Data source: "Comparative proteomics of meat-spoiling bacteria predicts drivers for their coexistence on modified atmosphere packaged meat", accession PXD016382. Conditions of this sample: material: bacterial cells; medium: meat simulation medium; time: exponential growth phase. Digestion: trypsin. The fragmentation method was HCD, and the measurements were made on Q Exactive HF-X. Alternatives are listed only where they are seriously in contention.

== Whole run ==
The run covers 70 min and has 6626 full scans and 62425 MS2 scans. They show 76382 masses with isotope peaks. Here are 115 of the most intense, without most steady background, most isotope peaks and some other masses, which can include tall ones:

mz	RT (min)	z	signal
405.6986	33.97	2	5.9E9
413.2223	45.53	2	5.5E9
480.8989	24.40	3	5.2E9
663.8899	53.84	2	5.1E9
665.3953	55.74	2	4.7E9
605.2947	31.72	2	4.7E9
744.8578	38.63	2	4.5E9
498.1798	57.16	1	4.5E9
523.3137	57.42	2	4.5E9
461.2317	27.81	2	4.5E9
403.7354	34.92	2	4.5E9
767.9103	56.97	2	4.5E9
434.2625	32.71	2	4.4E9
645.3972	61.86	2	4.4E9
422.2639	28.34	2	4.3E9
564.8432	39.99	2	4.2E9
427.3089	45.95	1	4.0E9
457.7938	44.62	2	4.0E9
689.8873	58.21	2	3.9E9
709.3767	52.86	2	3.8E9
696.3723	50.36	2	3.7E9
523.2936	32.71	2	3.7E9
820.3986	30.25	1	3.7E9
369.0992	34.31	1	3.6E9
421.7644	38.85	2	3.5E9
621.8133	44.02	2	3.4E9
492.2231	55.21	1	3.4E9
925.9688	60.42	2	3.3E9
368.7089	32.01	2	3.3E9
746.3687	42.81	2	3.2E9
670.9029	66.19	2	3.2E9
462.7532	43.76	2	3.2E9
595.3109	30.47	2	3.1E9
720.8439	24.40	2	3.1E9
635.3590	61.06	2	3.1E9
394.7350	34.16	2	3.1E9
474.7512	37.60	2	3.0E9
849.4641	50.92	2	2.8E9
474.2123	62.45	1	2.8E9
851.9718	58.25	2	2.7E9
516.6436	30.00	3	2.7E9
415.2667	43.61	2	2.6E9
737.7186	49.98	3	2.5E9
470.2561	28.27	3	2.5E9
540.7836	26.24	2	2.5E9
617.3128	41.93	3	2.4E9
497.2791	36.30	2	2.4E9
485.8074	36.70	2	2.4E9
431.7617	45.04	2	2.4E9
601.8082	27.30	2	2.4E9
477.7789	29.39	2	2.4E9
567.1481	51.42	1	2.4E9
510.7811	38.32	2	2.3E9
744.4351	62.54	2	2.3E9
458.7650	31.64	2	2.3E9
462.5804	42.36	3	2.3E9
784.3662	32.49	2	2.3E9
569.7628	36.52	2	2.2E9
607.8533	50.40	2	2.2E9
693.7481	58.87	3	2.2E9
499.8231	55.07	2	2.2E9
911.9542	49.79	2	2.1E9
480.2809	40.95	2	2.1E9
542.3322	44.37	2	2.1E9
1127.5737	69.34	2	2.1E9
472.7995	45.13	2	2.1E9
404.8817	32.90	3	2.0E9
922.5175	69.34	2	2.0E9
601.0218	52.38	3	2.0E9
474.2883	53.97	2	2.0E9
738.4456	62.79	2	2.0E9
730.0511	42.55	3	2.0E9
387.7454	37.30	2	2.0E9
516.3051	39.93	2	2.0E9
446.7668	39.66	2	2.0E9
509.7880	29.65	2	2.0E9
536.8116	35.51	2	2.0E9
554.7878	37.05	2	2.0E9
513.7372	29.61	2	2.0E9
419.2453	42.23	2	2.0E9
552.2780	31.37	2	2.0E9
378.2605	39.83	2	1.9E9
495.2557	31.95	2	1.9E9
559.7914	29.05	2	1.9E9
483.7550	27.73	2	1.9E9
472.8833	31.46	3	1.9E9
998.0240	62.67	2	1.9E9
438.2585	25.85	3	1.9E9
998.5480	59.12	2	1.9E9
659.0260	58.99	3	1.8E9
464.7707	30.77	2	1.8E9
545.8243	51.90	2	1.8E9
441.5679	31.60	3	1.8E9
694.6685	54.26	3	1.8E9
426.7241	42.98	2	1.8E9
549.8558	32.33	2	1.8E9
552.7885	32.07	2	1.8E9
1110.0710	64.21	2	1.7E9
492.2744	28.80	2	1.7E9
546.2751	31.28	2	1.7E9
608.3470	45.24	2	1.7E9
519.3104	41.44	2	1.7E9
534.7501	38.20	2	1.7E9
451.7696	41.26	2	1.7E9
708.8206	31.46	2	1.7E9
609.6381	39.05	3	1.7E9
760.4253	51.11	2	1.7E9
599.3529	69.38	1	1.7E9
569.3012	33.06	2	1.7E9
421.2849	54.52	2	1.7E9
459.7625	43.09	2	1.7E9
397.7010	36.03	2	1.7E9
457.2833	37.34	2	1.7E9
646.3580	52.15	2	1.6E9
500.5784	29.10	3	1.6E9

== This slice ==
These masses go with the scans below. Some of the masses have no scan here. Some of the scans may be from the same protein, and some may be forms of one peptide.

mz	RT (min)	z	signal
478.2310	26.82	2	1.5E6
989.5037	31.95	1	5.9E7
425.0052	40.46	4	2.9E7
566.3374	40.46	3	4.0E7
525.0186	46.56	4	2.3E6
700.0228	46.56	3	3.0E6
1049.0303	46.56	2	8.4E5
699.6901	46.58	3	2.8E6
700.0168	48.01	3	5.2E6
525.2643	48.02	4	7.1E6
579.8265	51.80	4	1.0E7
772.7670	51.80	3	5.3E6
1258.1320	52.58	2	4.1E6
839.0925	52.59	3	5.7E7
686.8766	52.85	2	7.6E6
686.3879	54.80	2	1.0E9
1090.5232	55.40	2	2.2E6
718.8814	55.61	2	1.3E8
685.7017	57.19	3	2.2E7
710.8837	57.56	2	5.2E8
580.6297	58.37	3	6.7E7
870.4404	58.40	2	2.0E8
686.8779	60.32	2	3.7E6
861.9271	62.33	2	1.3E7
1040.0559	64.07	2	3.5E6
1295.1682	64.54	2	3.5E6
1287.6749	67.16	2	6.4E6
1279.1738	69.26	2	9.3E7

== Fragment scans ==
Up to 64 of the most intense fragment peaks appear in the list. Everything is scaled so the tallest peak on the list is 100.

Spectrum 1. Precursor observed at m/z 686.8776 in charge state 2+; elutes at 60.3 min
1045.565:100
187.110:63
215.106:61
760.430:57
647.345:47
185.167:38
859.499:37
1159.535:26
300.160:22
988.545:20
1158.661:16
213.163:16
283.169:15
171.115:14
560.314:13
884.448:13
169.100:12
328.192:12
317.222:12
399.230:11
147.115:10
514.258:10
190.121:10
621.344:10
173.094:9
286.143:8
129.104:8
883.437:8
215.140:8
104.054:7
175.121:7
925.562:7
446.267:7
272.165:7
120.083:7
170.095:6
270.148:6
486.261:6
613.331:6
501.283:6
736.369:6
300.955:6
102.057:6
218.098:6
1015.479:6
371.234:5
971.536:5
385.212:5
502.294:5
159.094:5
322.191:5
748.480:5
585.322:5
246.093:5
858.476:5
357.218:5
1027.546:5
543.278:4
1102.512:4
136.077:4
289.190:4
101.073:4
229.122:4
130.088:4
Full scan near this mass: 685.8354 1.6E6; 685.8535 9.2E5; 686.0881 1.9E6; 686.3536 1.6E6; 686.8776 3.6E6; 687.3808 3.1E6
Candidate sequences:
1) N(+0.98)VIGEVLSNEGLK: near certain, 98%
Protein: 2,3-bisphosphoglycerate-independent phosphoglycerate mutase (gpmI, A0AAW9K1F3)
Matched peaks: y_10 (1045.565); a_2 (187.110); b_2 (215.106); y_7 (760.430); y_6 (647.345); VI-CO internal (185.167); y_8 (859.499); IGE internal (300.160); y_9 (988.545); y_11 (1158.661); VI internal (213.163); IG internal (171.115); y_5 (560.314); b_3 (328.192); y_3 (317.222); VIGE internal (399.230); y_1 (147.115); b_5 (514.258); GEV internal (286.143); y_1-H2O (129.104); y_4 (446.267); y_9-NH3^2+ (486.261); b_6 (613.331); imm(E) (102.057); b_4 (385.212); a_4 (357.218); EV internal (229.122); y_1-NH3 (130.088)

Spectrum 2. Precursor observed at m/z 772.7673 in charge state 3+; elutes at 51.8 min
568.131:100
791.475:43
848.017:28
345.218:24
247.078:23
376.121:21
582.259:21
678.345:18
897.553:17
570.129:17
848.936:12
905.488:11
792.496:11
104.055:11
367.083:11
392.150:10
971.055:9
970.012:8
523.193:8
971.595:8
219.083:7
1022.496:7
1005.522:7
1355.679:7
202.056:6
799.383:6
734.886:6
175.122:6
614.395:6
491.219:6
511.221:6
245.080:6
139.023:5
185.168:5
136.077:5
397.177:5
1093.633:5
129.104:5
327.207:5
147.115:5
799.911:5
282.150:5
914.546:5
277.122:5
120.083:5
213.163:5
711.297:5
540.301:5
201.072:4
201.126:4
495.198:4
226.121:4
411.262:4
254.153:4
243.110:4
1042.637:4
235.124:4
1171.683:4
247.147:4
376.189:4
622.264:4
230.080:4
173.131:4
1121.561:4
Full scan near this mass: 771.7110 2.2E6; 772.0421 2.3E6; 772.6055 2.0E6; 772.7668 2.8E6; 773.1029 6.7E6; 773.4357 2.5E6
Candidate sequences:
1) MDEFVLPTVIEKDGKPVATVK: near certain, 99%
Protein: 2,3-bisphosphoglycerate-independent phosphoglycerate mutase (gpmI, A0AAW9K1F3)
Matched peaks: y_15^2+ (791.475); y_16^2+ (848.017); b_2 (247.078); b_3 (376.121); y_17^2+ (897.553); imm(M) (104.055); DEF internal (392.150); b_4 (523.193); a_2 (219.083); y_6 (614.395); DEFV internal (491.219); y_1-H2O (129.104); y_1 (147.115); y_9 (914.546); imm(F) (120.083); y_4-NH3^2+ (201.126); a_4 (495.198); y_10 (1042.637); y_11 (1171.683); EFV internal (376.189); b_5 (622.264)

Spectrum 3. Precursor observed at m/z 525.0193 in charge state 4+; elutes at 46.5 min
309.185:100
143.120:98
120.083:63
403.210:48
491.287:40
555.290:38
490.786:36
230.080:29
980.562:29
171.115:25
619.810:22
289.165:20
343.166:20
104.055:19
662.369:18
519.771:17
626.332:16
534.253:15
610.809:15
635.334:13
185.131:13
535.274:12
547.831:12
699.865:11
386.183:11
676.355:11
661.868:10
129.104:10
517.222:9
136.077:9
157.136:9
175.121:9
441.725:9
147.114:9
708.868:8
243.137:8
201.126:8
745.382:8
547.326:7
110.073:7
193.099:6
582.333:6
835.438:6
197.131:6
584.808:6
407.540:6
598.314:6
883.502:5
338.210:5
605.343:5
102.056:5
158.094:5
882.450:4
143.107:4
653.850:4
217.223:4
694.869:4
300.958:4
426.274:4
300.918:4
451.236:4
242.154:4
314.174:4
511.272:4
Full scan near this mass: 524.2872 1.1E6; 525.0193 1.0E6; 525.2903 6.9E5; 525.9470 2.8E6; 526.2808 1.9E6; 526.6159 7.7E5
Candidate sequences:
1) IAETEKYPHVTFFMNGGR: near certain, 99%
Protein: 2,3-bisphosphoglycerate-independent phosphoglycerate mutase (gpmI, A0AAW9K1F3)
Matched peaks: imm(F) (120.083); y_4 (403.210); y_3 (289.165); imm(M) (104.055); b_11-H2O^2+ (626.332); y_5 (534.253); b_11^2+ (635.334); b_2 (185.131); b_9^2+ (535.274); b_12-H2O^2+ (699.865); y_4-NH3 (386.183); y_5-NH3 (517.222); imm(Y) (136.077); a_2 (157.136); y_1 (175.121); b_12^2+ (708.868); imm(H) (110.073); b_7 (835.438); b_10^2+ (584.808); imm(E) (102.056); y_1-NH3 (158.094); b_3 (314.174)

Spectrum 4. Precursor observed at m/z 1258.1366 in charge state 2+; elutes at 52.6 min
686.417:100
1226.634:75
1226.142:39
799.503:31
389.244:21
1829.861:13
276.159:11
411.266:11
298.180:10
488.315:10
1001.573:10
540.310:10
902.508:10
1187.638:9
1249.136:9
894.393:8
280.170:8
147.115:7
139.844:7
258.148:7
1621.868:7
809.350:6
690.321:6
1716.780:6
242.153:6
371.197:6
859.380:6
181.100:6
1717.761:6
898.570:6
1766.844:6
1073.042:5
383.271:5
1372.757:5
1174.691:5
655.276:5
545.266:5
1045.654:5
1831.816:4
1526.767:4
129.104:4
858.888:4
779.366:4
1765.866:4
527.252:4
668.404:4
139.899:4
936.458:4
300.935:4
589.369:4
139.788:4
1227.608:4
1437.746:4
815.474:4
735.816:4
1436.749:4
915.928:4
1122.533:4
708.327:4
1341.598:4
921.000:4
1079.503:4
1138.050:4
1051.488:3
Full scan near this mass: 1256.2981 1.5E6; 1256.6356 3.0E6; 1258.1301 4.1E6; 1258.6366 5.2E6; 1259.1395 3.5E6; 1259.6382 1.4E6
Candidate sequences:
1) AAVESSYADGKM(+15.99)DEFVLPTVIEK: near certain, 99%
Protein: 2,3-bisphosphoglycerate-independent phosphoglycerate mutase (gpmI, A0AAW9K1F3)
Matched peaks: y_6 (686.417); precursor-CH4SO^2+ 13C (1226.634); precursor-CH4SO^2+ (1226.142); y_7 (799.503); y_3 (389.244); b_17 (1829.861); y_2 (276.159); VLPT internal (411.266); PTV internal (298.180); y_4 (488.315); PTVIE internal (540.310); precursor-H2O^2+ (1249.136); b_9 (894.393); PTV-H2O internal (280.170); y_1 (147.115); y_2-H2O (258.148); y_14 (1621.868); b_15^2+ (809.350); b_7-H2O (690.321); b_16 (1716.780); b_3 (242.153); b_4 (371.197); y_8 (898.570); y_19^2+ (1073.042); y_12-CH4SO (1372.757); y_10 (1174.691); b_6 (545.266); y_9 (1045.654); y_1-H2O (129.104); b_16^2+ (858.888); b_8 (779.366); b_6-H2O (527.252); y_6-H2O (668.404); y_5 (589.369); y_12 13C (1437.746); b_14^2+ (735.816); y_12 (1436.749); b_7 (708.327); b_11 (1079.503)

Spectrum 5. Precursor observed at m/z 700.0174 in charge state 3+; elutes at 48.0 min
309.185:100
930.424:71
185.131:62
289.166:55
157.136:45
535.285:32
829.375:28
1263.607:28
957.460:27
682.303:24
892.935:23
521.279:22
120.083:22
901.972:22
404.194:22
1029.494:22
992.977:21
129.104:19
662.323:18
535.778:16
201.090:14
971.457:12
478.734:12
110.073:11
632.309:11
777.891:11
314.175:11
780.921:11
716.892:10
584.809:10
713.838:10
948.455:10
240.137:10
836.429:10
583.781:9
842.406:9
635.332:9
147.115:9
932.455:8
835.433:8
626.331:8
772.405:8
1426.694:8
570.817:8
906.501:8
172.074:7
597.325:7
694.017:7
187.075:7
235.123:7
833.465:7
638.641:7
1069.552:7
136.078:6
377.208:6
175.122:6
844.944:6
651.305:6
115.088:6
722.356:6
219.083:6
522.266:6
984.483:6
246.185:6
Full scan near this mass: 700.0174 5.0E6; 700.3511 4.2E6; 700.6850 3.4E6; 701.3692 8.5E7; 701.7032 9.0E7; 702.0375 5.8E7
Compared with scan 3, this peptide measures about 0.98 Da heavier. Recurring here: that scan's b_2, b_3, b_7, b_10^2+, b_11^2+, y_1 and y_3. Shifted by that mass: scan 3's y_4 to 404.194.
Candidate sequences:
1) IAETEKYPHVTFFMN(+0.98)GGR: near certain, 99%
Protein: 2,3-bisphosphoglycerate-independent phosphoglycerate mutase (gpmI, A0AAW9K1F3)
Matched peaks: y_8 (930.424); b_2 (185.131); y_3 (289.166); a_2 (157.136); y_7 (829.375); y_11 (1263.607); y_16^2+ (957.460); y_6 (682.303); y_15^2+ (892.935); imm(F) (120.083); y_4 (404.194); y_9 (1029.494); y_17^2+ (992.977); y_17^3+ (662.323); AE internal (201.090); imm(H) (110.073); y_11^2+ (632.309); y_13^2+ (777.891); b_3 (314.175); b_10^2+ (584.809); y_12^2+ (713.838); y_16-H2O^2+ (948.455); y_10^2+ (583.781); y_14^2+ (842.406); b_11^2+ (635.332); b_7 (835.433); b_11-H2O^2+ (626.331); y_12 (1426.694); precursor-H2O^3+ (694.017); PH internal (235.123); y_16^3+ (638.641); b_9 (1069.552); imm(Y) (136.078); y_1 (175.122)

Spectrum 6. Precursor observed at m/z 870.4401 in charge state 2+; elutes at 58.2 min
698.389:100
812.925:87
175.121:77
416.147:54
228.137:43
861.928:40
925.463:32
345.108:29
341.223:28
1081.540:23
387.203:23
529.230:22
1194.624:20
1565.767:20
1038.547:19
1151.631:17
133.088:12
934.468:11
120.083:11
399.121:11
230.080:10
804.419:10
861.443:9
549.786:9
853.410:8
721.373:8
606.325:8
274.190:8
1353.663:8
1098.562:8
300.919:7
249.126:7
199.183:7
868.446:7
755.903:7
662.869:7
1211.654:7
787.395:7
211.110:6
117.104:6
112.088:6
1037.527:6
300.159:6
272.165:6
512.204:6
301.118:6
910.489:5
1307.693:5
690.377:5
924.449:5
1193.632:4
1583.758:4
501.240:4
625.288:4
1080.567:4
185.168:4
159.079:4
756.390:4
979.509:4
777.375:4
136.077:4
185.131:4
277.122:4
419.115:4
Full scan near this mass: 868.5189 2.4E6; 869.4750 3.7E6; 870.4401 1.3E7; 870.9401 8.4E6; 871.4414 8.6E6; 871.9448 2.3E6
Candidate sequences:
1) DNDAIIFFNFRPDR: near certain, 99%
Protein: 2,3-bisphosphoglycerate-independent phosphoglycerate mutase (gpmI, A0AAW9K1F3)
Matched peaks: y_11^2+ (698.389); y_13^2+ (812.925); y_1 (175.121); b_4 (416.147); precursor-NH3^2+ (861.928); b_3 (345.108); y_8-NH3 (1081.540); y_3 (387.203); b_5 (529.230); y_9-NH3 (1194.624); b_13 (1565.767); y_7-NH3 (934.468); imm(F) (120.083); b_4-NH3 (399.121); b_2 (230.080); y_6 (804.419); y_8^2+ (549.786); y_9^2+ (606.325); b_11 (1353.663); y_8 (1098.562); y_12^2+ (755.903); y_10^2+ (662.869); y_9 (1211.654); y_6-NH3 (787.395); imm(R-NH3) (112.088); DAI internal (300.159); b_5-NH3 (512.204); NDA internal (301.118); y_5 (690.377); y_9-H2O (1193.632); a_5 (501.240); b_6-NH3 (625.288); AI internal (185.131)

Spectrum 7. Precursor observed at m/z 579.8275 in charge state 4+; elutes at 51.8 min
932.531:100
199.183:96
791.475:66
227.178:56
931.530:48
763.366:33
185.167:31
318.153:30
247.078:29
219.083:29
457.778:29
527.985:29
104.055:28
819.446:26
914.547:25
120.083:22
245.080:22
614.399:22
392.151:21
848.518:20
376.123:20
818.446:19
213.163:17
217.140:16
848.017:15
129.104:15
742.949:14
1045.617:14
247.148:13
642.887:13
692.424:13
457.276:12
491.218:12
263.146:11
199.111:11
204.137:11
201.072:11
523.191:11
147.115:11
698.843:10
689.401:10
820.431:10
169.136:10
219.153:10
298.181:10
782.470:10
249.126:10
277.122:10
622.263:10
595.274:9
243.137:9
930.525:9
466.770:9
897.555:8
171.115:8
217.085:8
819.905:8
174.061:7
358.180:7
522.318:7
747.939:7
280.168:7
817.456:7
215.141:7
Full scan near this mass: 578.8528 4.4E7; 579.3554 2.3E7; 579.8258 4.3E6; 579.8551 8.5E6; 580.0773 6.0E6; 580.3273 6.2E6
Same neutral mass as scan 2, in a different charge state and at about the same time. Recurring here: that scan's b_4, b_5, y_1, y_6, y_9, y_15^2+, y_16^2+ and y_17^2+.
Candidate sequences:
1) MDEFVLPTVIEKDGKPVATVK: near certain, 99%
Protein: 2,3-bisphosphoglycerate-independent phosphoglycerate mutase (gpmI, A0AAW9K1F3)
Matched peaks: y_15^2+ (791.475); b_2 (247.078); a_2 (219.083); y_9^2+ (457.778); y_15^3+ (527.985); imm(M) (104.055); y_9 (914.547); imm(F) (120.083); y_6 (614.399); DEF internal (392.151); y_16^2+ 13C (848.518); b_3 (376.123); y_16^2+ (848.017); y_1-H2O (129.104); y_14^2+ (742.949); y_12^2+ (642.887); y_13^2+ (692.424); DEFV internal (491.218); b_4 (523.191); y_1 (147.115); PTV internal (298.181); y_15-H2O^2+ (782.470); b_5 (622.263); y_17^2+ (897.555); PTV-H2O internal (280.168)

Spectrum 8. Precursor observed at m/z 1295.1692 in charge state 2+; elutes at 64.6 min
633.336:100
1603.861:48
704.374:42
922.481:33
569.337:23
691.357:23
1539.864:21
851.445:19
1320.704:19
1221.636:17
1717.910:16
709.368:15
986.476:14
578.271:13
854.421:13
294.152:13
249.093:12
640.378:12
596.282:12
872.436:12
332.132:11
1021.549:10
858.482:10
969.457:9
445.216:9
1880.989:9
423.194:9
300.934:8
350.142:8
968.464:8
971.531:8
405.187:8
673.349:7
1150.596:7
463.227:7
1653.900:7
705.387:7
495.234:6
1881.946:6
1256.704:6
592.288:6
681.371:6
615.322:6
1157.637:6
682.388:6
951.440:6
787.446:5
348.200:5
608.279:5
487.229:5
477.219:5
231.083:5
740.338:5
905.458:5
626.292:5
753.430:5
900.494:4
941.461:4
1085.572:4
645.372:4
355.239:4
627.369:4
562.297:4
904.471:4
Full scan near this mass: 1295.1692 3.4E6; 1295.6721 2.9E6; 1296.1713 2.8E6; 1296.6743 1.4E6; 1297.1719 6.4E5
Candidate sequences:
1) FVTM(+15.99)TLYNPSVVAEVAFAPIEM(+15.99)K: near certain, 99%
Protein: 2,3-bisphosphoglycerate-independent phosphoglycerate mutase (gpmI, A0AAW9K1F3)
Matched peaks: y_5 (633.336); y_15 (1603.861); y_6 (704.374); y_8 (922.481); y_5-CH4SO (569.337); b_6-H2O (691.357); y_15-CH4SO (1539.864); y_7 (851.445); y_12 (1320.704); y_11 (1221.636); y_16 (1717.910); b_6 (709.368); b_8 (986.476); b_5-H2O (578.271); b_7-H2O (854.421); y_2 (294.152); TM(+15.99) internal (249.093); y_6-CH4SO (640.378); b_5 (596.282); b_7 (872.436); TM(+15.99)T-H2O internal (332.132); y_9 (1021.549); y_8-CH4SO (858.482); b_8-NH3 (969.457); y_3 (423.194); TM(+15.99)T internal (350.142); b_8-H2O (968.464); y_3-H2O (405.187); y_10 (1150.596); TM(+15.99)TL internal (463.227); y_16-CH4SO (1653.900); b_4 (495.234); y_12-CH4SO (1256.704); a_6 (681.371); y_5-H2O (615.322); y_11-CH4SO (1157.637); y_7-CH4SO (787.446); b_3 (348.200); PIEM(+15.99) internal (487.229); b_4-H2O (477.219); TM(+15.99)-H2O internal (231.083); y_8-NH3 (905.458); b_6-CH4SO (645.372); y_8-H2O (904.471)

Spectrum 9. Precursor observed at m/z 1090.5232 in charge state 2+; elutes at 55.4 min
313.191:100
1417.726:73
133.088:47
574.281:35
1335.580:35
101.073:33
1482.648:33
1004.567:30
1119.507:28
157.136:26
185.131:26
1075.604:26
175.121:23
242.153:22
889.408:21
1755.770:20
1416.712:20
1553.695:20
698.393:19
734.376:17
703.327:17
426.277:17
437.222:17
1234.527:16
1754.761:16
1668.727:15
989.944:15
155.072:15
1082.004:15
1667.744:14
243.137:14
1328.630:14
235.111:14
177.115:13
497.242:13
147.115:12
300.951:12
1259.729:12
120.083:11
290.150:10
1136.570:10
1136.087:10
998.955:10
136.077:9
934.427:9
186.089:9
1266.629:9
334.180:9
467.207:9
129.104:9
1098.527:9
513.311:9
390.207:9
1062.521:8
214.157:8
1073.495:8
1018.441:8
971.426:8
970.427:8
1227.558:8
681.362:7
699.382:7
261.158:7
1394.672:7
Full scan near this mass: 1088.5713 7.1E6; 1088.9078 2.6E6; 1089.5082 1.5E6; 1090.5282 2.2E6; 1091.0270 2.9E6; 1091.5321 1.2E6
Candidate sequences:
1) AIQLSNAFTDTEWEHFDR: near certain, 99%
Protein: 2,3-bisphosphoglycerate-independent phosphoglycerate mutase (gpmI, A0AAW9K1F3)
Matched peaks: b_3 (313.191); y_4 (574.281); y_10 (1335.580); imm(Q) (101.073); y_11 (1482.648); y_8 (1119.507); a_2 (157.136); b_2 (185.131); y_1 (175.121); IQ internal (242.153); y_6 (889.408); y_14 13C (1755.770); y_12 (1553.695); b_7 (698.393); y_5 (703.327); b_4 (426.277); y_3 (437.222); y_9 (1234.527); y_14 (1754.761); y_16-NH3^2+ (989.944); precursor-NH3^2+ (1082.004); y_13 (1667.744); imm(F) (120.083); y_2 (290.150); y_15^2+ (934.427); NA internal (186.089); b_5 (513.311); IQ-CO internal (214.157); b_7-NH3 (681.362)

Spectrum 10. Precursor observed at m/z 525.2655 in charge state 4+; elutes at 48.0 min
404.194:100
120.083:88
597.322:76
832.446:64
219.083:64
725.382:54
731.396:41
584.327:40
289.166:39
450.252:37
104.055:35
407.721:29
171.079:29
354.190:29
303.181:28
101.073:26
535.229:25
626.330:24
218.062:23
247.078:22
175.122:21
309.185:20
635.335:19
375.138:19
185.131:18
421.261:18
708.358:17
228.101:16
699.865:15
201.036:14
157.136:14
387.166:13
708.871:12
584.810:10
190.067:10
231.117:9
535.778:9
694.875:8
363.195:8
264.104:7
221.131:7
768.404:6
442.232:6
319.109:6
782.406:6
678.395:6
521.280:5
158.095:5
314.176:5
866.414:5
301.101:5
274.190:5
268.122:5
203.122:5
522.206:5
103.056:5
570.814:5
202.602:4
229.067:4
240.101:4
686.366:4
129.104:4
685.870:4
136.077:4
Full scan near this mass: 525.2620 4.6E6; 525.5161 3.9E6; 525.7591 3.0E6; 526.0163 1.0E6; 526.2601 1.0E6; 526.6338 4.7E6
The same neutral mass as scan 5, in a different charge state and at about the same time. Recurring here: that scan's b_2, b_3, b_10^2+, b_11^2+, y_1, y_3 and y_4.
Candidate sequences:
1) IAETEKYPHVTFFMN(+0.98)GGR: near certain, 99%
Protein: 2,3-bisphosphoglycerate-independent phosphoglycerate mutase (gpmI, A0AAW9K1F3)
Matched peaks: y_4 (404.194); imm(F) (120.083); y_3 (289.166); imm(M) (104.055); b_11-H2O^2+ (626.330); y_1 (175.122); b_11^2+ (635.335); b_2 (185.131); b_12-H2O^2+ (699.865); a_2 (157.136); y_4-NH3 (387.166); b_12^2+ (708.871); b_10^2+ (584.810); b_13^2+ (782.406); y_1-NH3 (158.095); b_3 (314.176); y_5^2+ (268.122); y_4^2+ (202.602); imm(Y) (136.077)

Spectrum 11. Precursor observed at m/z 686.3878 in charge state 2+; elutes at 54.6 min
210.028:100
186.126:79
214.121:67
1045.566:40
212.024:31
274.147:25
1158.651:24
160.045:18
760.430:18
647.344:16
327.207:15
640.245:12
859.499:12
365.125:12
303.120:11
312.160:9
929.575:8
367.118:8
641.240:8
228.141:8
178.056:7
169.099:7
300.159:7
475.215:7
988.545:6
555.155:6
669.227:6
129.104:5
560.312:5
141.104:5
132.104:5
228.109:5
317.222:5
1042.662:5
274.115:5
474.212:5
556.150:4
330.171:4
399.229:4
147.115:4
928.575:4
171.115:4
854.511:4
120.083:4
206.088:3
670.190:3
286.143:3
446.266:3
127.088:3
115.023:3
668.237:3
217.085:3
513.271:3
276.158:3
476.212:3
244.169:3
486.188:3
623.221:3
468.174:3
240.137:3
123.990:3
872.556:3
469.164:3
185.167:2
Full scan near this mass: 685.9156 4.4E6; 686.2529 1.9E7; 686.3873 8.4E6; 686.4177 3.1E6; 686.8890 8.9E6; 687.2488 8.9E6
Against scan 1, the neutral mass is about 0.98 Da lighter. Shared peaks include scan 1's y_4, y_5, y_6, y_7, y_8, y_9, y_10 and y_11. Shifted by that mass: scan 1's b_2 to 214.121, b_3 to 327.207, b_5 to 513.271.
Candidate sequences:
1) NVIGEVLSNEGLK: near certain, 99%
Protein: 2,3-bisphosphoglycerate-independent phosphoglycerate mutase (gpmI, A0AAW9K1F3)
Matched peaks: a_2 (186.126); b_2 (214.121); y_10 (1045.566); y_11 (1158.651); y_7 (760.430); y_6 (647.344); b_3 (327.207); y_8 (859.499); IGE internal (300.159); y_9 (988.545); y_1-H2O (129.104); y_5 (560.312); y_3 (317.222); VIGE internal (399.229); y_1 (147.115); IG internal (171.115); GEV internal (286.143); y_4 (446.266); b_5 (513.271)

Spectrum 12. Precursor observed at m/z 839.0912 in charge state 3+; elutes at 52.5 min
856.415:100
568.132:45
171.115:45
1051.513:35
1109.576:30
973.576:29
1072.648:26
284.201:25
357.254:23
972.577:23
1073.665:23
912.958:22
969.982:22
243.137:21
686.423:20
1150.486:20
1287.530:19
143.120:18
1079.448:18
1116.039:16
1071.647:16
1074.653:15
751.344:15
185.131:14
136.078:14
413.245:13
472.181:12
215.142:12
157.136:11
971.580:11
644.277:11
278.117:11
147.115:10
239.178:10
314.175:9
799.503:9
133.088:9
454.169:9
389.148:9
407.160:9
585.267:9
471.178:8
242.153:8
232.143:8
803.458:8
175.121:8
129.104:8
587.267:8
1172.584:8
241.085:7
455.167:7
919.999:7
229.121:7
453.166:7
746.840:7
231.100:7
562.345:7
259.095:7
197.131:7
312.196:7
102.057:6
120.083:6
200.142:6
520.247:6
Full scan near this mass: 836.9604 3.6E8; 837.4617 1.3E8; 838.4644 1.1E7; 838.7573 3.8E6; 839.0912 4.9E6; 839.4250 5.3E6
Candidate sequences:
1) VALEYNLPITLHAGEC(+57.02)GC(+57.02)AGNVR picked at isotope +1: very likely, 90%
Protein: Adenosine deaminase (add, A0AAW9JYD5)
Matched peaks: y_16^2+ (856.415); b_2 (171.115); y_19^2+ (1051.513); b_3 (284.201); y_17^2+ (912.958); y_18^2+ (969.982); LE internal (243.137); y_11 (1150.486); a_2 (143.120); y_10 (1079.448); y_20^2+ (1116.039); y_14^2+ (751.344); AL internal (185.131); imm(Y) (136.078); b_4 (413.245); IT internal (215.142); AL-CO internal (157.136); y_12^2+ (644.277); YN internal (278.117); ALE internal (314.175); EYN-H2O internal (389.148); EYN internal (407.160); y_1 (175.121); y_21^2+ (1172.584); PITLH internal (562.345); IT-H2O internal (197.131); PIT internal (312.196); imm(E) (102.057); LEYN internal (520.247)

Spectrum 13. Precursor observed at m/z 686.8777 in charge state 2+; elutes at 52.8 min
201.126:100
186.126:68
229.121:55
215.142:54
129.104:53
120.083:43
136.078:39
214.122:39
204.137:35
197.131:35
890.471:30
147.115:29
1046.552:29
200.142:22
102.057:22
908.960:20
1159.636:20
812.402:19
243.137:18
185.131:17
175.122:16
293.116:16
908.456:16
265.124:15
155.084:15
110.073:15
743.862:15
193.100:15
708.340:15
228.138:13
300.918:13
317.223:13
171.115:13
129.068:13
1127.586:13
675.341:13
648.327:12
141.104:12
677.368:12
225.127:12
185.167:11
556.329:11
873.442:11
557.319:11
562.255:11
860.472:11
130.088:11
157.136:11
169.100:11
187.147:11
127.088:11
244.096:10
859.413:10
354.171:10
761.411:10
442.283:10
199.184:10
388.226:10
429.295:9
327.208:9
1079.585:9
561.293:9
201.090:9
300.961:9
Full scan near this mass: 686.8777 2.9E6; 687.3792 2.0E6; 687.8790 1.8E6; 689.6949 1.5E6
Compared with scan 11, this peptide measures about 0.98 Da heavier. Shared peaks include that scan's b_2, b_3, y_1 and y_3. Moved by the same mass: that scan's y_5 to 561.293, y_6 to 648.327, y_7 to 761.411, y_10 to 1046.552, y_11 to 1159.636.
Candidate sequences:
1) NVIGEVLSN(+0.98)EGLK: very likely, 95%
Protein: 2,3-bisphosphoglycerate-independent phosphoglycerate mutase (gpmI, A0AAW9K1F3)
Matched peaks: a_2 (186.126); y_1-H2O (129.104); b_2 (214.122); y_1 (147.115); y_10 (1046.552); imm(E) (102.057); y_11 (1159.636); y_3 (317.223); y_6 (648.327); y_1-NH3 (130.088); y_7 (761.411); b_3 (327.208); y_5 (561.293)

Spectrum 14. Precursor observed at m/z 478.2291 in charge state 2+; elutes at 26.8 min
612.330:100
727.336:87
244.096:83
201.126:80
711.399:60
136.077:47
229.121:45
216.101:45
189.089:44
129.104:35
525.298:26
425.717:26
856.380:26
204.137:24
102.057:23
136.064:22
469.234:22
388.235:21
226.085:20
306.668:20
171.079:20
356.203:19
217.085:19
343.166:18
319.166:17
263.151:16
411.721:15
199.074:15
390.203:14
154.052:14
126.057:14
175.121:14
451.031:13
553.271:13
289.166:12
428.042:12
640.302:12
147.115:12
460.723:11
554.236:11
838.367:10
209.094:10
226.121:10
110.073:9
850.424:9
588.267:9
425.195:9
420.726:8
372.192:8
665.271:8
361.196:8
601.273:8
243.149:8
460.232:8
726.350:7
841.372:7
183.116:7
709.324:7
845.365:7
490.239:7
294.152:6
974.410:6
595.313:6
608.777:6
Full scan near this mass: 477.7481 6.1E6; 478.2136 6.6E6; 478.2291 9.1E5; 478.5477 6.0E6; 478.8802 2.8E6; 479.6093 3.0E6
Candidate sequences:
1) VESSYADGK: near certain, 99%
Protein: 2,3-bisphosphoglycerate-independent phosphoglycerate mutase (gpmI, A0AAW9K1F3)
Matched peaks: y_7 (727.336); ADG internal (244.096); a_2 (201.126); imm(Y) (136.077); b_2 (229.121); y_1-H2O (129.104); y_8 (856.380); y_2 (204.137); imm(E) (102.057); y_3 (319.166); y_4 (390.203); y_5 (553.271); y_6 (640.302); y_1 (147.115); y_8-H2O (838.367); y_4-H2O (372.192); y_7-H2O (709.324)

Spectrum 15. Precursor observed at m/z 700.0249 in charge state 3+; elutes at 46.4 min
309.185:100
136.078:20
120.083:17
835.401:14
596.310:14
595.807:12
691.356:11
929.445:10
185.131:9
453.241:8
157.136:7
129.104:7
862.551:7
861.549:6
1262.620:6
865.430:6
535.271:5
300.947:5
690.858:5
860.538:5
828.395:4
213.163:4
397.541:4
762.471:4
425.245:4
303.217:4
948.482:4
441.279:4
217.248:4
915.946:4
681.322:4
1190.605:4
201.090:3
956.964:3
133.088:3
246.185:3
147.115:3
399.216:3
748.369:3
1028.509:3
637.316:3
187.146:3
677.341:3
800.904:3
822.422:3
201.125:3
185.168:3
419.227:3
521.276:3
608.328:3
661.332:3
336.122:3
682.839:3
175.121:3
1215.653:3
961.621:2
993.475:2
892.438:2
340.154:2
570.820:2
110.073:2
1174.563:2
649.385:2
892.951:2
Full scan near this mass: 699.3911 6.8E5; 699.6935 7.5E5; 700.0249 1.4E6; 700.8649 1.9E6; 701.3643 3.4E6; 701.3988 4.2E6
Candidate sequences:
1) IAETEKYPHVTFFMNGGR picked at isotope +1: very likely, 90%
Protein: 2,3-bisphosphoglycerate-independent phosphoglycerate mutase (gpmI, A0AAW9K1F3)
Matched peaks: imm(Y) (136.078); imm(F) (120.083); y_8 (929.445); b_2 (185.131); a_2 (157.136); y_11 (1262.620); b_9^2+ (535.271); y_7 (828.395); y_6 (681.322); y_16^2+ (956.964); y_9 (1028.509); y_1 (175.121); y_15^2+ (892.438); imm(H) (110.073)

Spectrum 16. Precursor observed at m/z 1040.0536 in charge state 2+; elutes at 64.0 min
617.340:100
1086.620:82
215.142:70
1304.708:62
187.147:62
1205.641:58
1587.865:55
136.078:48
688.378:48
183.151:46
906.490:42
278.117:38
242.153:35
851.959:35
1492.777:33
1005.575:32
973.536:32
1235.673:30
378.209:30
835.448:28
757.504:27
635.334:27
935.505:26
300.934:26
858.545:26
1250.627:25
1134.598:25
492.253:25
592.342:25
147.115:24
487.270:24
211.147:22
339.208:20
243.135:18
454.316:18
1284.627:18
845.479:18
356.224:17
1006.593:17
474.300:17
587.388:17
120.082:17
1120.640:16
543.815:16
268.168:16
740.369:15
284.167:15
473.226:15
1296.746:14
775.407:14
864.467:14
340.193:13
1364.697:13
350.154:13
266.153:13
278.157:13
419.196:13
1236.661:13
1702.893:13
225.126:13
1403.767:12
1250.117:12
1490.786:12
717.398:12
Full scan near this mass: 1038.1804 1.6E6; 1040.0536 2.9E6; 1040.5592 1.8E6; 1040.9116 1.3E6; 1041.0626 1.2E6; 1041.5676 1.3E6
Candidate sequences:
1) TLYNPSVVAEVAFAPIEMK: near certain, 99%
Protein: 2,3-bisphosphoglycerate-independent phosphoglycerate mutase (gpmI, A0AAW9K1F3)
Matched peaks: y_5 (617.340); b_2 (215.142); y_12 (1304.708); a_2 (187.147); y_11 (1205.641); y_15 (1587.865); imm(Y) (136.078); y_6 (688.378); PI-CO internal (183.151); y_8 (906.490); YN internal (278.117); b_3 (378.209); y_7 (835.448); y_10 (1134.598); b_4 (492.253); y_1 (147.115); PI internal (211.147); IE internal (243.135); imm(F) (120.082); PSV internal (284.167); b_7 (775.407); PIE internal (340.193); PSV-H2O internal (266.153); y_2 (278.157); IE-H2O internal (225.126); y_13 (1403.767)

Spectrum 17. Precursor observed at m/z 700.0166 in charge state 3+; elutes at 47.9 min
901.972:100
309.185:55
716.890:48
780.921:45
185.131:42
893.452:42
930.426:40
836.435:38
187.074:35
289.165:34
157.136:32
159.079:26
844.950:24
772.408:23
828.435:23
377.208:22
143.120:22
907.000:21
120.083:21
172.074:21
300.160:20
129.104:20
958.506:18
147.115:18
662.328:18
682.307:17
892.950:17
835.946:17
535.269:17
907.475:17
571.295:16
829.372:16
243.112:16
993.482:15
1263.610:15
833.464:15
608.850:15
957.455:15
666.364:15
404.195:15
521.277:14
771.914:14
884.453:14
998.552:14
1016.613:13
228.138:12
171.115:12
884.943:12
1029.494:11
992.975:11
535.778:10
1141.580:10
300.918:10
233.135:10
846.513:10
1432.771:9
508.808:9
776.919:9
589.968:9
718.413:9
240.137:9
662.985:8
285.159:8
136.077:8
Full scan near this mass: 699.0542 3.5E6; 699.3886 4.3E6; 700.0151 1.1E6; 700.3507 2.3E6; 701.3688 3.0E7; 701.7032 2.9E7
Same precursor as scan 5 and at about the same time. The peaks in common include scan 5's y_4, y_6, y_7, y_8, y_9, y_11, y_16^2+ and y_17^2+.
Candidate sequences:
1) IAETEKYPHVTFFMN(+0.98)GGR: near certain, 98%
Protein: 2,3-bisphosphoglycerate-independent phosphoglycerate mutase (gpmI, A0AAW9K1F3)
Matched peaks: b_2 (185.131); y_8 (930.426); y_3 (289.165); a_2 (157.136); imm(F) (120.083); y_6 (682.307); b_9^2+ (535.269); y_7 (829.372); y_17^2+ 13C (993.482); y_11 (1263.610); y_16^2+ (957.455); y_4 (404.195); y_9 (1029.494); y_17^2+ (992.975); imm(Y) (136.077)

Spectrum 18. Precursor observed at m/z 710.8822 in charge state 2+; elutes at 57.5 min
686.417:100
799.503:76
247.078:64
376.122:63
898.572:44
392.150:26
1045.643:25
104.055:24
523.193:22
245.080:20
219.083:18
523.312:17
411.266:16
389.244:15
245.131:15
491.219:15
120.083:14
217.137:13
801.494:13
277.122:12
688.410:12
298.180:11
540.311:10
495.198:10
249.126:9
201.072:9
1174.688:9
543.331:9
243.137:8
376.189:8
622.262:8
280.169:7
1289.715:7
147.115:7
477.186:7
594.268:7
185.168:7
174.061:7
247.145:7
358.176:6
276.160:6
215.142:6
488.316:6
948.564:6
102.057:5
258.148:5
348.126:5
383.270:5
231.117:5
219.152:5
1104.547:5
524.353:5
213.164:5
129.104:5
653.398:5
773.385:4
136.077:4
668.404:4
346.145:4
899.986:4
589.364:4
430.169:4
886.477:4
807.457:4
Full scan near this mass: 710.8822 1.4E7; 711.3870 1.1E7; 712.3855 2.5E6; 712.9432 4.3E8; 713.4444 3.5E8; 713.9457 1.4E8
Compared with scan 2, this peptide measures about 895.53 Da lighter. Recurring here: scan 2's b_2, b_3, b_4, b_5 and y_1. Moved by the same mass: scan 2's y_11 to 276.160 (y_2 here).
Candidate sequences:
1) MDEFVLPTVIEK: near certain, 99%
Protein: 2,3-bisphosphoglycerate-independent phosphoglycerate mutase (gpmI, A0AAW9K1F3)
Matched peaks: y_6 (686.417); y_7 (799.503); b_2 (247.078); b_3 (376.122); y_8 (898.572); DEF internal (392.150); y_9 (1045.643); imm(M) (104.055); b_4 (523.193); DE internal (245.080); a_2 (219.083); VLPT internal (411.266); y_3 (389.244); DEFV internal (491.219); imm(F) (120.083); EF internal (277.122); PTV internal (298.180); PTVIE internal (540.311); a_4 (495.198); EF-CO internal (249.126); y_10 (1174.688); IE internal (243.137); EFV internal (376.189); b_5 (622.262); PTV-H2O internal (280.169); y_11 (1289.715); y_1 (147.115); a_5 (594.268); VL-CO internal (185.168); FV internal (247.145); y_2 (276.160); IE-CO internal (215.142); y_4 (488.316); imm(E) (102.057); y_2-H2O (258.148); a_3 (348.126); FV-CO internal (219.152); VL internal (213.164); y_1-H2O (129.104); y_6-H2O (668.404); y_5 (589.364)
Likely also present: GFISMLDDPASIR, charge 2, m/z 711.37; its peaks: y_5 (543.331); y_7 (773.385); y_8 (886.477); y_10 (1104.547)

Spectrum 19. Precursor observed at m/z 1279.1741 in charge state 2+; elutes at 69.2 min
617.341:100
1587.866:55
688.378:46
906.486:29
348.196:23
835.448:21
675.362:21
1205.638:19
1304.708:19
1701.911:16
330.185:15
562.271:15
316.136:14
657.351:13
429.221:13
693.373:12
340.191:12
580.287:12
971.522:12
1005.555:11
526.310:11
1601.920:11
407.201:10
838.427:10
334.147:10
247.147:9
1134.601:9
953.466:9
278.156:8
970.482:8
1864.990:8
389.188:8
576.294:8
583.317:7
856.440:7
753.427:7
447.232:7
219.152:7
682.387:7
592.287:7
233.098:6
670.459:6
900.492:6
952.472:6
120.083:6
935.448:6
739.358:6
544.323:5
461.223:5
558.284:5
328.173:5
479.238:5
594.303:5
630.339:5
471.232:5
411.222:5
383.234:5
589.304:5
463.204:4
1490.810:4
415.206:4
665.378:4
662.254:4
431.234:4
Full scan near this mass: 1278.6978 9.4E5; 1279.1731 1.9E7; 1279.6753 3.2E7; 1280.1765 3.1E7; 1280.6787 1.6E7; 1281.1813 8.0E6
Against scan 16, this peptide measures about 478.24 Da heavier. Shared peaks include that scan's y_5, y_6, y_7, y_8, y_10, y_11, y_12 and y_15. Shifted by that mass: scan 16's b_2 to 693.373 (b_6 here), b_3 to 856.440 (b_7 here), b_4 to 970.482 (b_8 here).
Candidate sequences:
1) FVTMTLYNPSVVAEVAFAPIEMK: near certain, 99%
Protein: 2,3-bisphosphoglycerate-independent phosphoglycerate mutase (gpmI, A0AAW9K1F3)
Matched peaks: y_5 (617.341); y_15 (1587.866); y_6 (688.378); y_8 (906.486); b_3 (348.196); y_7 (835.448); b_6-H2O (675.362); y_11 (1205.638); y_12 (1304.708); y_16 (1701.911); b_3-H2O (330.185); b_5-H2O (562.271); TMT-H2O internal (316.136); b_6 (693.373); PIE internal (340.191); b_5 (580.287); y_9 (1005.555); y_3 (407.201); b_7-H2O (838.427); TMT internal (334.147); b_2 (247.147); y_10 (1134.601); y_2 (278.156); b_8 (970.482); y_17 (1864.990); y_3-H2O (389.188); PSVVAE internal (583.317); b_7 (856.440); TMTL internal (447.232); a_2 (219.152); TM internal (233.098); b_8-H2O (952.472); imm(F) (120.083); b_4-H2O (461.223); b_4 (479.238); PIEM internal (471.232); PSVV internal (383.234); y_14 (1490.810); a_6 (665.378)

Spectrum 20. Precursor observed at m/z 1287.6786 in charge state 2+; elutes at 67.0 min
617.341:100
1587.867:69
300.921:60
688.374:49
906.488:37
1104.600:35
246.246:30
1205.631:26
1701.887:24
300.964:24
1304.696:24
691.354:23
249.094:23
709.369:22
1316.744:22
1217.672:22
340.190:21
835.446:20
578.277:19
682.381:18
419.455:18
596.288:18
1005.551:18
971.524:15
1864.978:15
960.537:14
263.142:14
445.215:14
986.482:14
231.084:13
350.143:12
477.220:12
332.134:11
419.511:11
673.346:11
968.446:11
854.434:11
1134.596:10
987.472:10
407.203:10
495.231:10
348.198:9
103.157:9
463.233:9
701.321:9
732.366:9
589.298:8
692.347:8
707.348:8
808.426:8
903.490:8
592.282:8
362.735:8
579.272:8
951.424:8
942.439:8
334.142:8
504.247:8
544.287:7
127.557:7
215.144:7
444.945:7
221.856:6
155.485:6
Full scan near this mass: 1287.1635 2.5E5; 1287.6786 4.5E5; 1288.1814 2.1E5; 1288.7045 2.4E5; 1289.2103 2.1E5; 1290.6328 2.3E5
Candidate sequences:
1) FVTM(+15.99)TLYNPSVVAEVAFAPIEMK picked at isotope +1: near certain, 99%
Protein: 2,3-bisphosphoglycerate-independent phosphoglycerate mutase (gpmI, A0AAW9K1F3)
Matched peaks: y_5 (617.341); y_15 (1587.867); y_6 (688.374); y_8 (906.488); y_11 (1205.631); y_16 (1701.887); y_12 (1304.696); b_6-H2O (691.354); TM(+15.99) internal (249.094); b_6 (709.369); PIE internal (340.190); y_7 (835.446); b_5-H2O (578.277); b_5 (596.288); y_9 (1005.551); y_17 (1864.978); b_8 (986.482); TM(+15.99)-H2O internal (231.084); TM(+15.99)T internal (350.143); b_4-H2O (477.220); TM(+15.99)T-H2O internal (332.134); b_8-H2O (968.446); b_7-H2O (854.434); y_10 (1134.596); y_3 (407.203); b_4 (495.231); b_3 (348.198)

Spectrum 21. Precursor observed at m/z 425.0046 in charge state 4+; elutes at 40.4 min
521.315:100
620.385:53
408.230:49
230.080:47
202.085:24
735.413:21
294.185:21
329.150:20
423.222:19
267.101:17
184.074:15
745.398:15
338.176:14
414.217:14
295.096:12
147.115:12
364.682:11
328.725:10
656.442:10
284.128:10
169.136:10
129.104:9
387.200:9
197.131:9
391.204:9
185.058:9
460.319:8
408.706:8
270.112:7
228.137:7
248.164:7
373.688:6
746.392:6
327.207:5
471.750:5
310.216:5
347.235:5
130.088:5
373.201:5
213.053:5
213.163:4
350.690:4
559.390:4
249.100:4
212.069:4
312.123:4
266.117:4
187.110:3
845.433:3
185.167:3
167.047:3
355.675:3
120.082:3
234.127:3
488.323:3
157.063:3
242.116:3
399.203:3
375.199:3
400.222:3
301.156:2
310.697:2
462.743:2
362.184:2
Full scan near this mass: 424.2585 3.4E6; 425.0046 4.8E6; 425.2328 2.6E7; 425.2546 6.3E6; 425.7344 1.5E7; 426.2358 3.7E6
Candidate sequences:
1) PHTAHTTVPVPVIVTK: near certain, 99%
Protein: 2,3-bisphosphoglycerate-independent phosphoglycerate mutase (gpmI, A0AAW9K1F3)
Matched peaks: b_8^2+ (423.222); b_8-H2O^2+ (414.217); y_1 (147.115); b_7-H2O^2+ (364.682); y_6^2+ (328.725); y_6 (656.442); y_1-H2O (129.104); y_4 (460.319); y_2 (248.164); b_7^2+ (373.688); b_9^2+ (471.750); y_3 (347.235); y_1-NH3 (130.088); y_5 (559.390); b_8 (845.433); b_9-H2O^2+ (462.743)

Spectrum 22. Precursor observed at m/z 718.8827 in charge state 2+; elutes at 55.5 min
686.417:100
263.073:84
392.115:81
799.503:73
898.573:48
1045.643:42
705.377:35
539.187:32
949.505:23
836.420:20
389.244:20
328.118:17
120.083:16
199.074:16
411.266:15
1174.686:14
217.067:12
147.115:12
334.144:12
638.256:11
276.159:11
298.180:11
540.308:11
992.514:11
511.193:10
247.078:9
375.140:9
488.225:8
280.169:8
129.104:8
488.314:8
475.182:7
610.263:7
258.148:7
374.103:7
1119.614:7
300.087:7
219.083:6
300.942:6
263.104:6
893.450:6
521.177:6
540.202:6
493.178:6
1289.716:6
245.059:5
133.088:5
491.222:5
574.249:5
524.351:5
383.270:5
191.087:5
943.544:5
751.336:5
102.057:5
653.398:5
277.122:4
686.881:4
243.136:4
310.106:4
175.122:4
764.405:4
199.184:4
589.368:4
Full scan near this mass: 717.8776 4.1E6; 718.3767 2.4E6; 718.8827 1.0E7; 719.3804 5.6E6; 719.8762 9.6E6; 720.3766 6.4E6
Relative to scan 18, this peptide measures about 16.00 Da heavier. The peaks in common include scan 18's y_4, y_5, y_6, y_7, y_8, y_9, y_10 and y_11. Moved by the same mass: scan 18's b_2 to 263.073, b_3 to 392.115, b_4 to 539.187, b_5 to 638.256.
Candidate sequences:
1) M(+15.99)DEFVLPTVIEK: near certain, 99%
Protein: 2,3-bisphosphoglycerate-independent phosphoglycerate mutase (gpmI, A0AAW9K1F3)
Matched peaks: y_6 (686.417); b_2 (263.073); b_3 (392.115); y_7 (799.503); y_8 (898.573); y_9 (1045.643); b_4 (539.187); y_3 (389.244); b_3-CH4SO (328.118); imm(F) (120.083); b_2-CH4SO (199.074); VLPT internal (411.266); y_10 (1174.686); y_1 (147.115); b_5 (638.256); y_2 (276.159); PTV internal (298.180); PTVIE internal (540.308); a_4 (511.193); PTV-H2O internal (280.169); y_1-H2O (129.104); y_4 (488.314); a_5 (610.263); y_2-H2O (258.148); b_3-H2O (374.103); b_4-H2O (521.177); y_11 (1289.716); b_2-H2O (245.059); DEFV internal (491.222); b_6 (751.336); imm(E) (102.057); EF internal (277.122); precursor-CH4SO^2+ (686.881); IE internal (243.136); y_5 (589.368)
Likely also present: FDAIVEFNQLDK, charge 2, m/z 719.87; its peaks: b_2 (263.104); b_3 (334.144); y_6 (764.405); y_7 (893.450); y_8 (992.514)

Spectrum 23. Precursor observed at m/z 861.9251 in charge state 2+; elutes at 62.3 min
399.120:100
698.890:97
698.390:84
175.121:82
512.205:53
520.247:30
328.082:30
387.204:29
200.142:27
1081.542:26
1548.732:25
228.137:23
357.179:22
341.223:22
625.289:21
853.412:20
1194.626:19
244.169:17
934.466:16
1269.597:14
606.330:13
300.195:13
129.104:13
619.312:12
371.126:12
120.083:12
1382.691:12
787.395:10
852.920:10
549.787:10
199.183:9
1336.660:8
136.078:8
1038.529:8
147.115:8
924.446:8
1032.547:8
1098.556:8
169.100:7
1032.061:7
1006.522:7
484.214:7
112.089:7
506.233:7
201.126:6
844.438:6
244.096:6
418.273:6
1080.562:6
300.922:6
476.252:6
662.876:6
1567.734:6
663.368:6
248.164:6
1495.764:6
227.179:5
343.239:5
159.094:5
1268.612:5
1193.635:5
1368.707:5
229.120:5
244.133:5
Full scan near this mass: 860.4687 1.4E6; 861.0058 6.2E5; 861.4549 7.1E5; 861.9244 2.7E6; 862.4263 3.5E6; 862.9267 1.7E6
Compared with scan 6, the neutral mass is about 17.03 Da lighter. Recurring here: that scan's y_1, y_3, y_8, y_8^2+, y_9^2+, y_10^2+ and y_11^2+. Shifted by that mass: scan 6's b_3 to 328.082, b_4 to 399.120, b_5 to 512.205, b_11 to 1336.660, b_13 to 1548.732.
Candidate sequences:
1) DN(-17.03)DAIIFFNFRPDR: likely, 70%
Protein: 2,3-bisphosphoglycerate-independent phosphoglycerate mutase (gpmI, A0AAW9K1F3), if the peptide is right
Matched peaks: b_4 (399.120); y_11^2+ 13C (698.890); y_11^2+ (698.390); y_1 (175.121); b_5 (512.205); b_3 (328.082); y_3 (387.204); y_8-NH3 (1081.542); b_13 (1548.732); b_6 (625.289); precursor-NH3^2+ (853.412); y_9-NH3 (1194.626); y_7-NH3 (934.466); y_9^2+ (606.330); a_4 (371.126); imm(F) (120.083); y_6-NH3 (787.395); precursor-H2O^2+ (852.920); y_8^2+ (549.787); II-CO internal (199.183); b_11 (1336.660); y_8 (1098.556); a_5 (484.214); imm(R-NH3) (112.089); y_8-H2O (1080.562); y_7^2+ (476.252); y_10^2+ (662.876); II internal (227.179); y_9-H2O (1193.635)

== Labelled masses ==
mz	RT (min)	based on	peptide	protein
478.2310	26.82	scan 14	VESSYADGK	gpmI
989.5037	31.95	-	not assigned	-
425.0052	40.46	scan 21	PHTAHTTVPVPVIVTK	gpmI
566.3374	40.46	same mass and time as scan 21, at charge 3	PHTAHTTVPVPVIVTK	gpmI
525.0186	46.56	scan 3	IAETEKYPHVTFFMNGGR	gpmI
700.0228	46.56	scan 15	IAETEKYPHVTFFMNGGR picked at isotope +1	gpmI
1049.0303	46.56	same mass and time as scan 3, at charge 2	IAETEKYPHVTFFMNGGR	gpmI
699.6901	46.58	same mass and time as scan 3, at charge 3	IAETEKYPHVTFFMNGGR	gpmI
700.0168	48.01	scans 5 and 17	IAETEKYPHVTFFMN(+0.98)GGR	gpmI
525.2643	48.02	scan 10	IAETEKYPHVTFFMN(+0.98)GGR	gpmI
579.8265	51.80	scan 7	MDEFVLPTVIEKDGKPVATVK	gpmI
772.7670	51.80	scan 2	MDEFVLPTVIEKDGKPVATVK	gpmI
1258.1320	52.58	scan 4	AAVESSYADGKM(+15.99)DEFVLPTVIEK	gpmI
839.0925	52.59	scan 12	VALEYNLPITLHAGEC(+57.02)GC(+57.02)AGNVR picked at isotope +1	add
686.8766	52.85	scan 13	NVIGEVLSN(+0.98)EGLK	gpmI
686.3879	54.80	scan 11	NVIGEVLSNEGLK	gpmI
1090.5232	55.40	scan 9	AIQLSNAFTDTEWEHFDR	gpmI
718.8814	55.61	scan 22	M(+15.99)DEFVLPTVIEK	gpmI
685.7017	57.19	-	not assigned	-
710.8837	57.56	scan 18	MDEFVLPTVIEK	gpmI
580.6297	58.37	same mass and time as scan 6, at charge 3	DNDAIIFFNFRPDR	gpmI
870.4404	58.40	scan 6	DNDAIIFFNFRPDR	gpmI
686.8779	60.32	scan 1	N(+0.98)VIGEVLSNEGLK	gpmI
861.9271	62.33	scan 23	DN(-17.03)DAIIFFNFRPDR (uncertain)	gpmI, if the peptide is right
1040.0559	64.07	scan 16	TLYNPSVVAEVAFAPIEMK	gpmI
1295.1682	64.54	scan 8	FVTM(+15.99)TLYNPSVVAEVAFAPIEM(+15.99)K	gpmI
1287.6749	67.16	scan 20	FVTM(+15.99)TLYNPSVVAEVAFAPIEMK picked at isotope +1	gpmI
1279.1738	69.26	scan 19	FVTMTLYNPSVVAEVAFAPIEMK	gpmI

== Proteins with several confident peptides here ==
- Scans 1, 2, 3, 4, 5, 6, 7, 8, 9, 10, 11, 13, 14, 15, 16, 17, 18, 19, 20, 21 and 22: 11 peptides of 2,3-bisphosphoglycerate-independent phosphoglycerate mutase (gpmI, A0AAW9K1F3). These scans cover residues 218-281, 290-325, 329-346 and 456-471 of its 509 residues. Scan 23 may belong here too.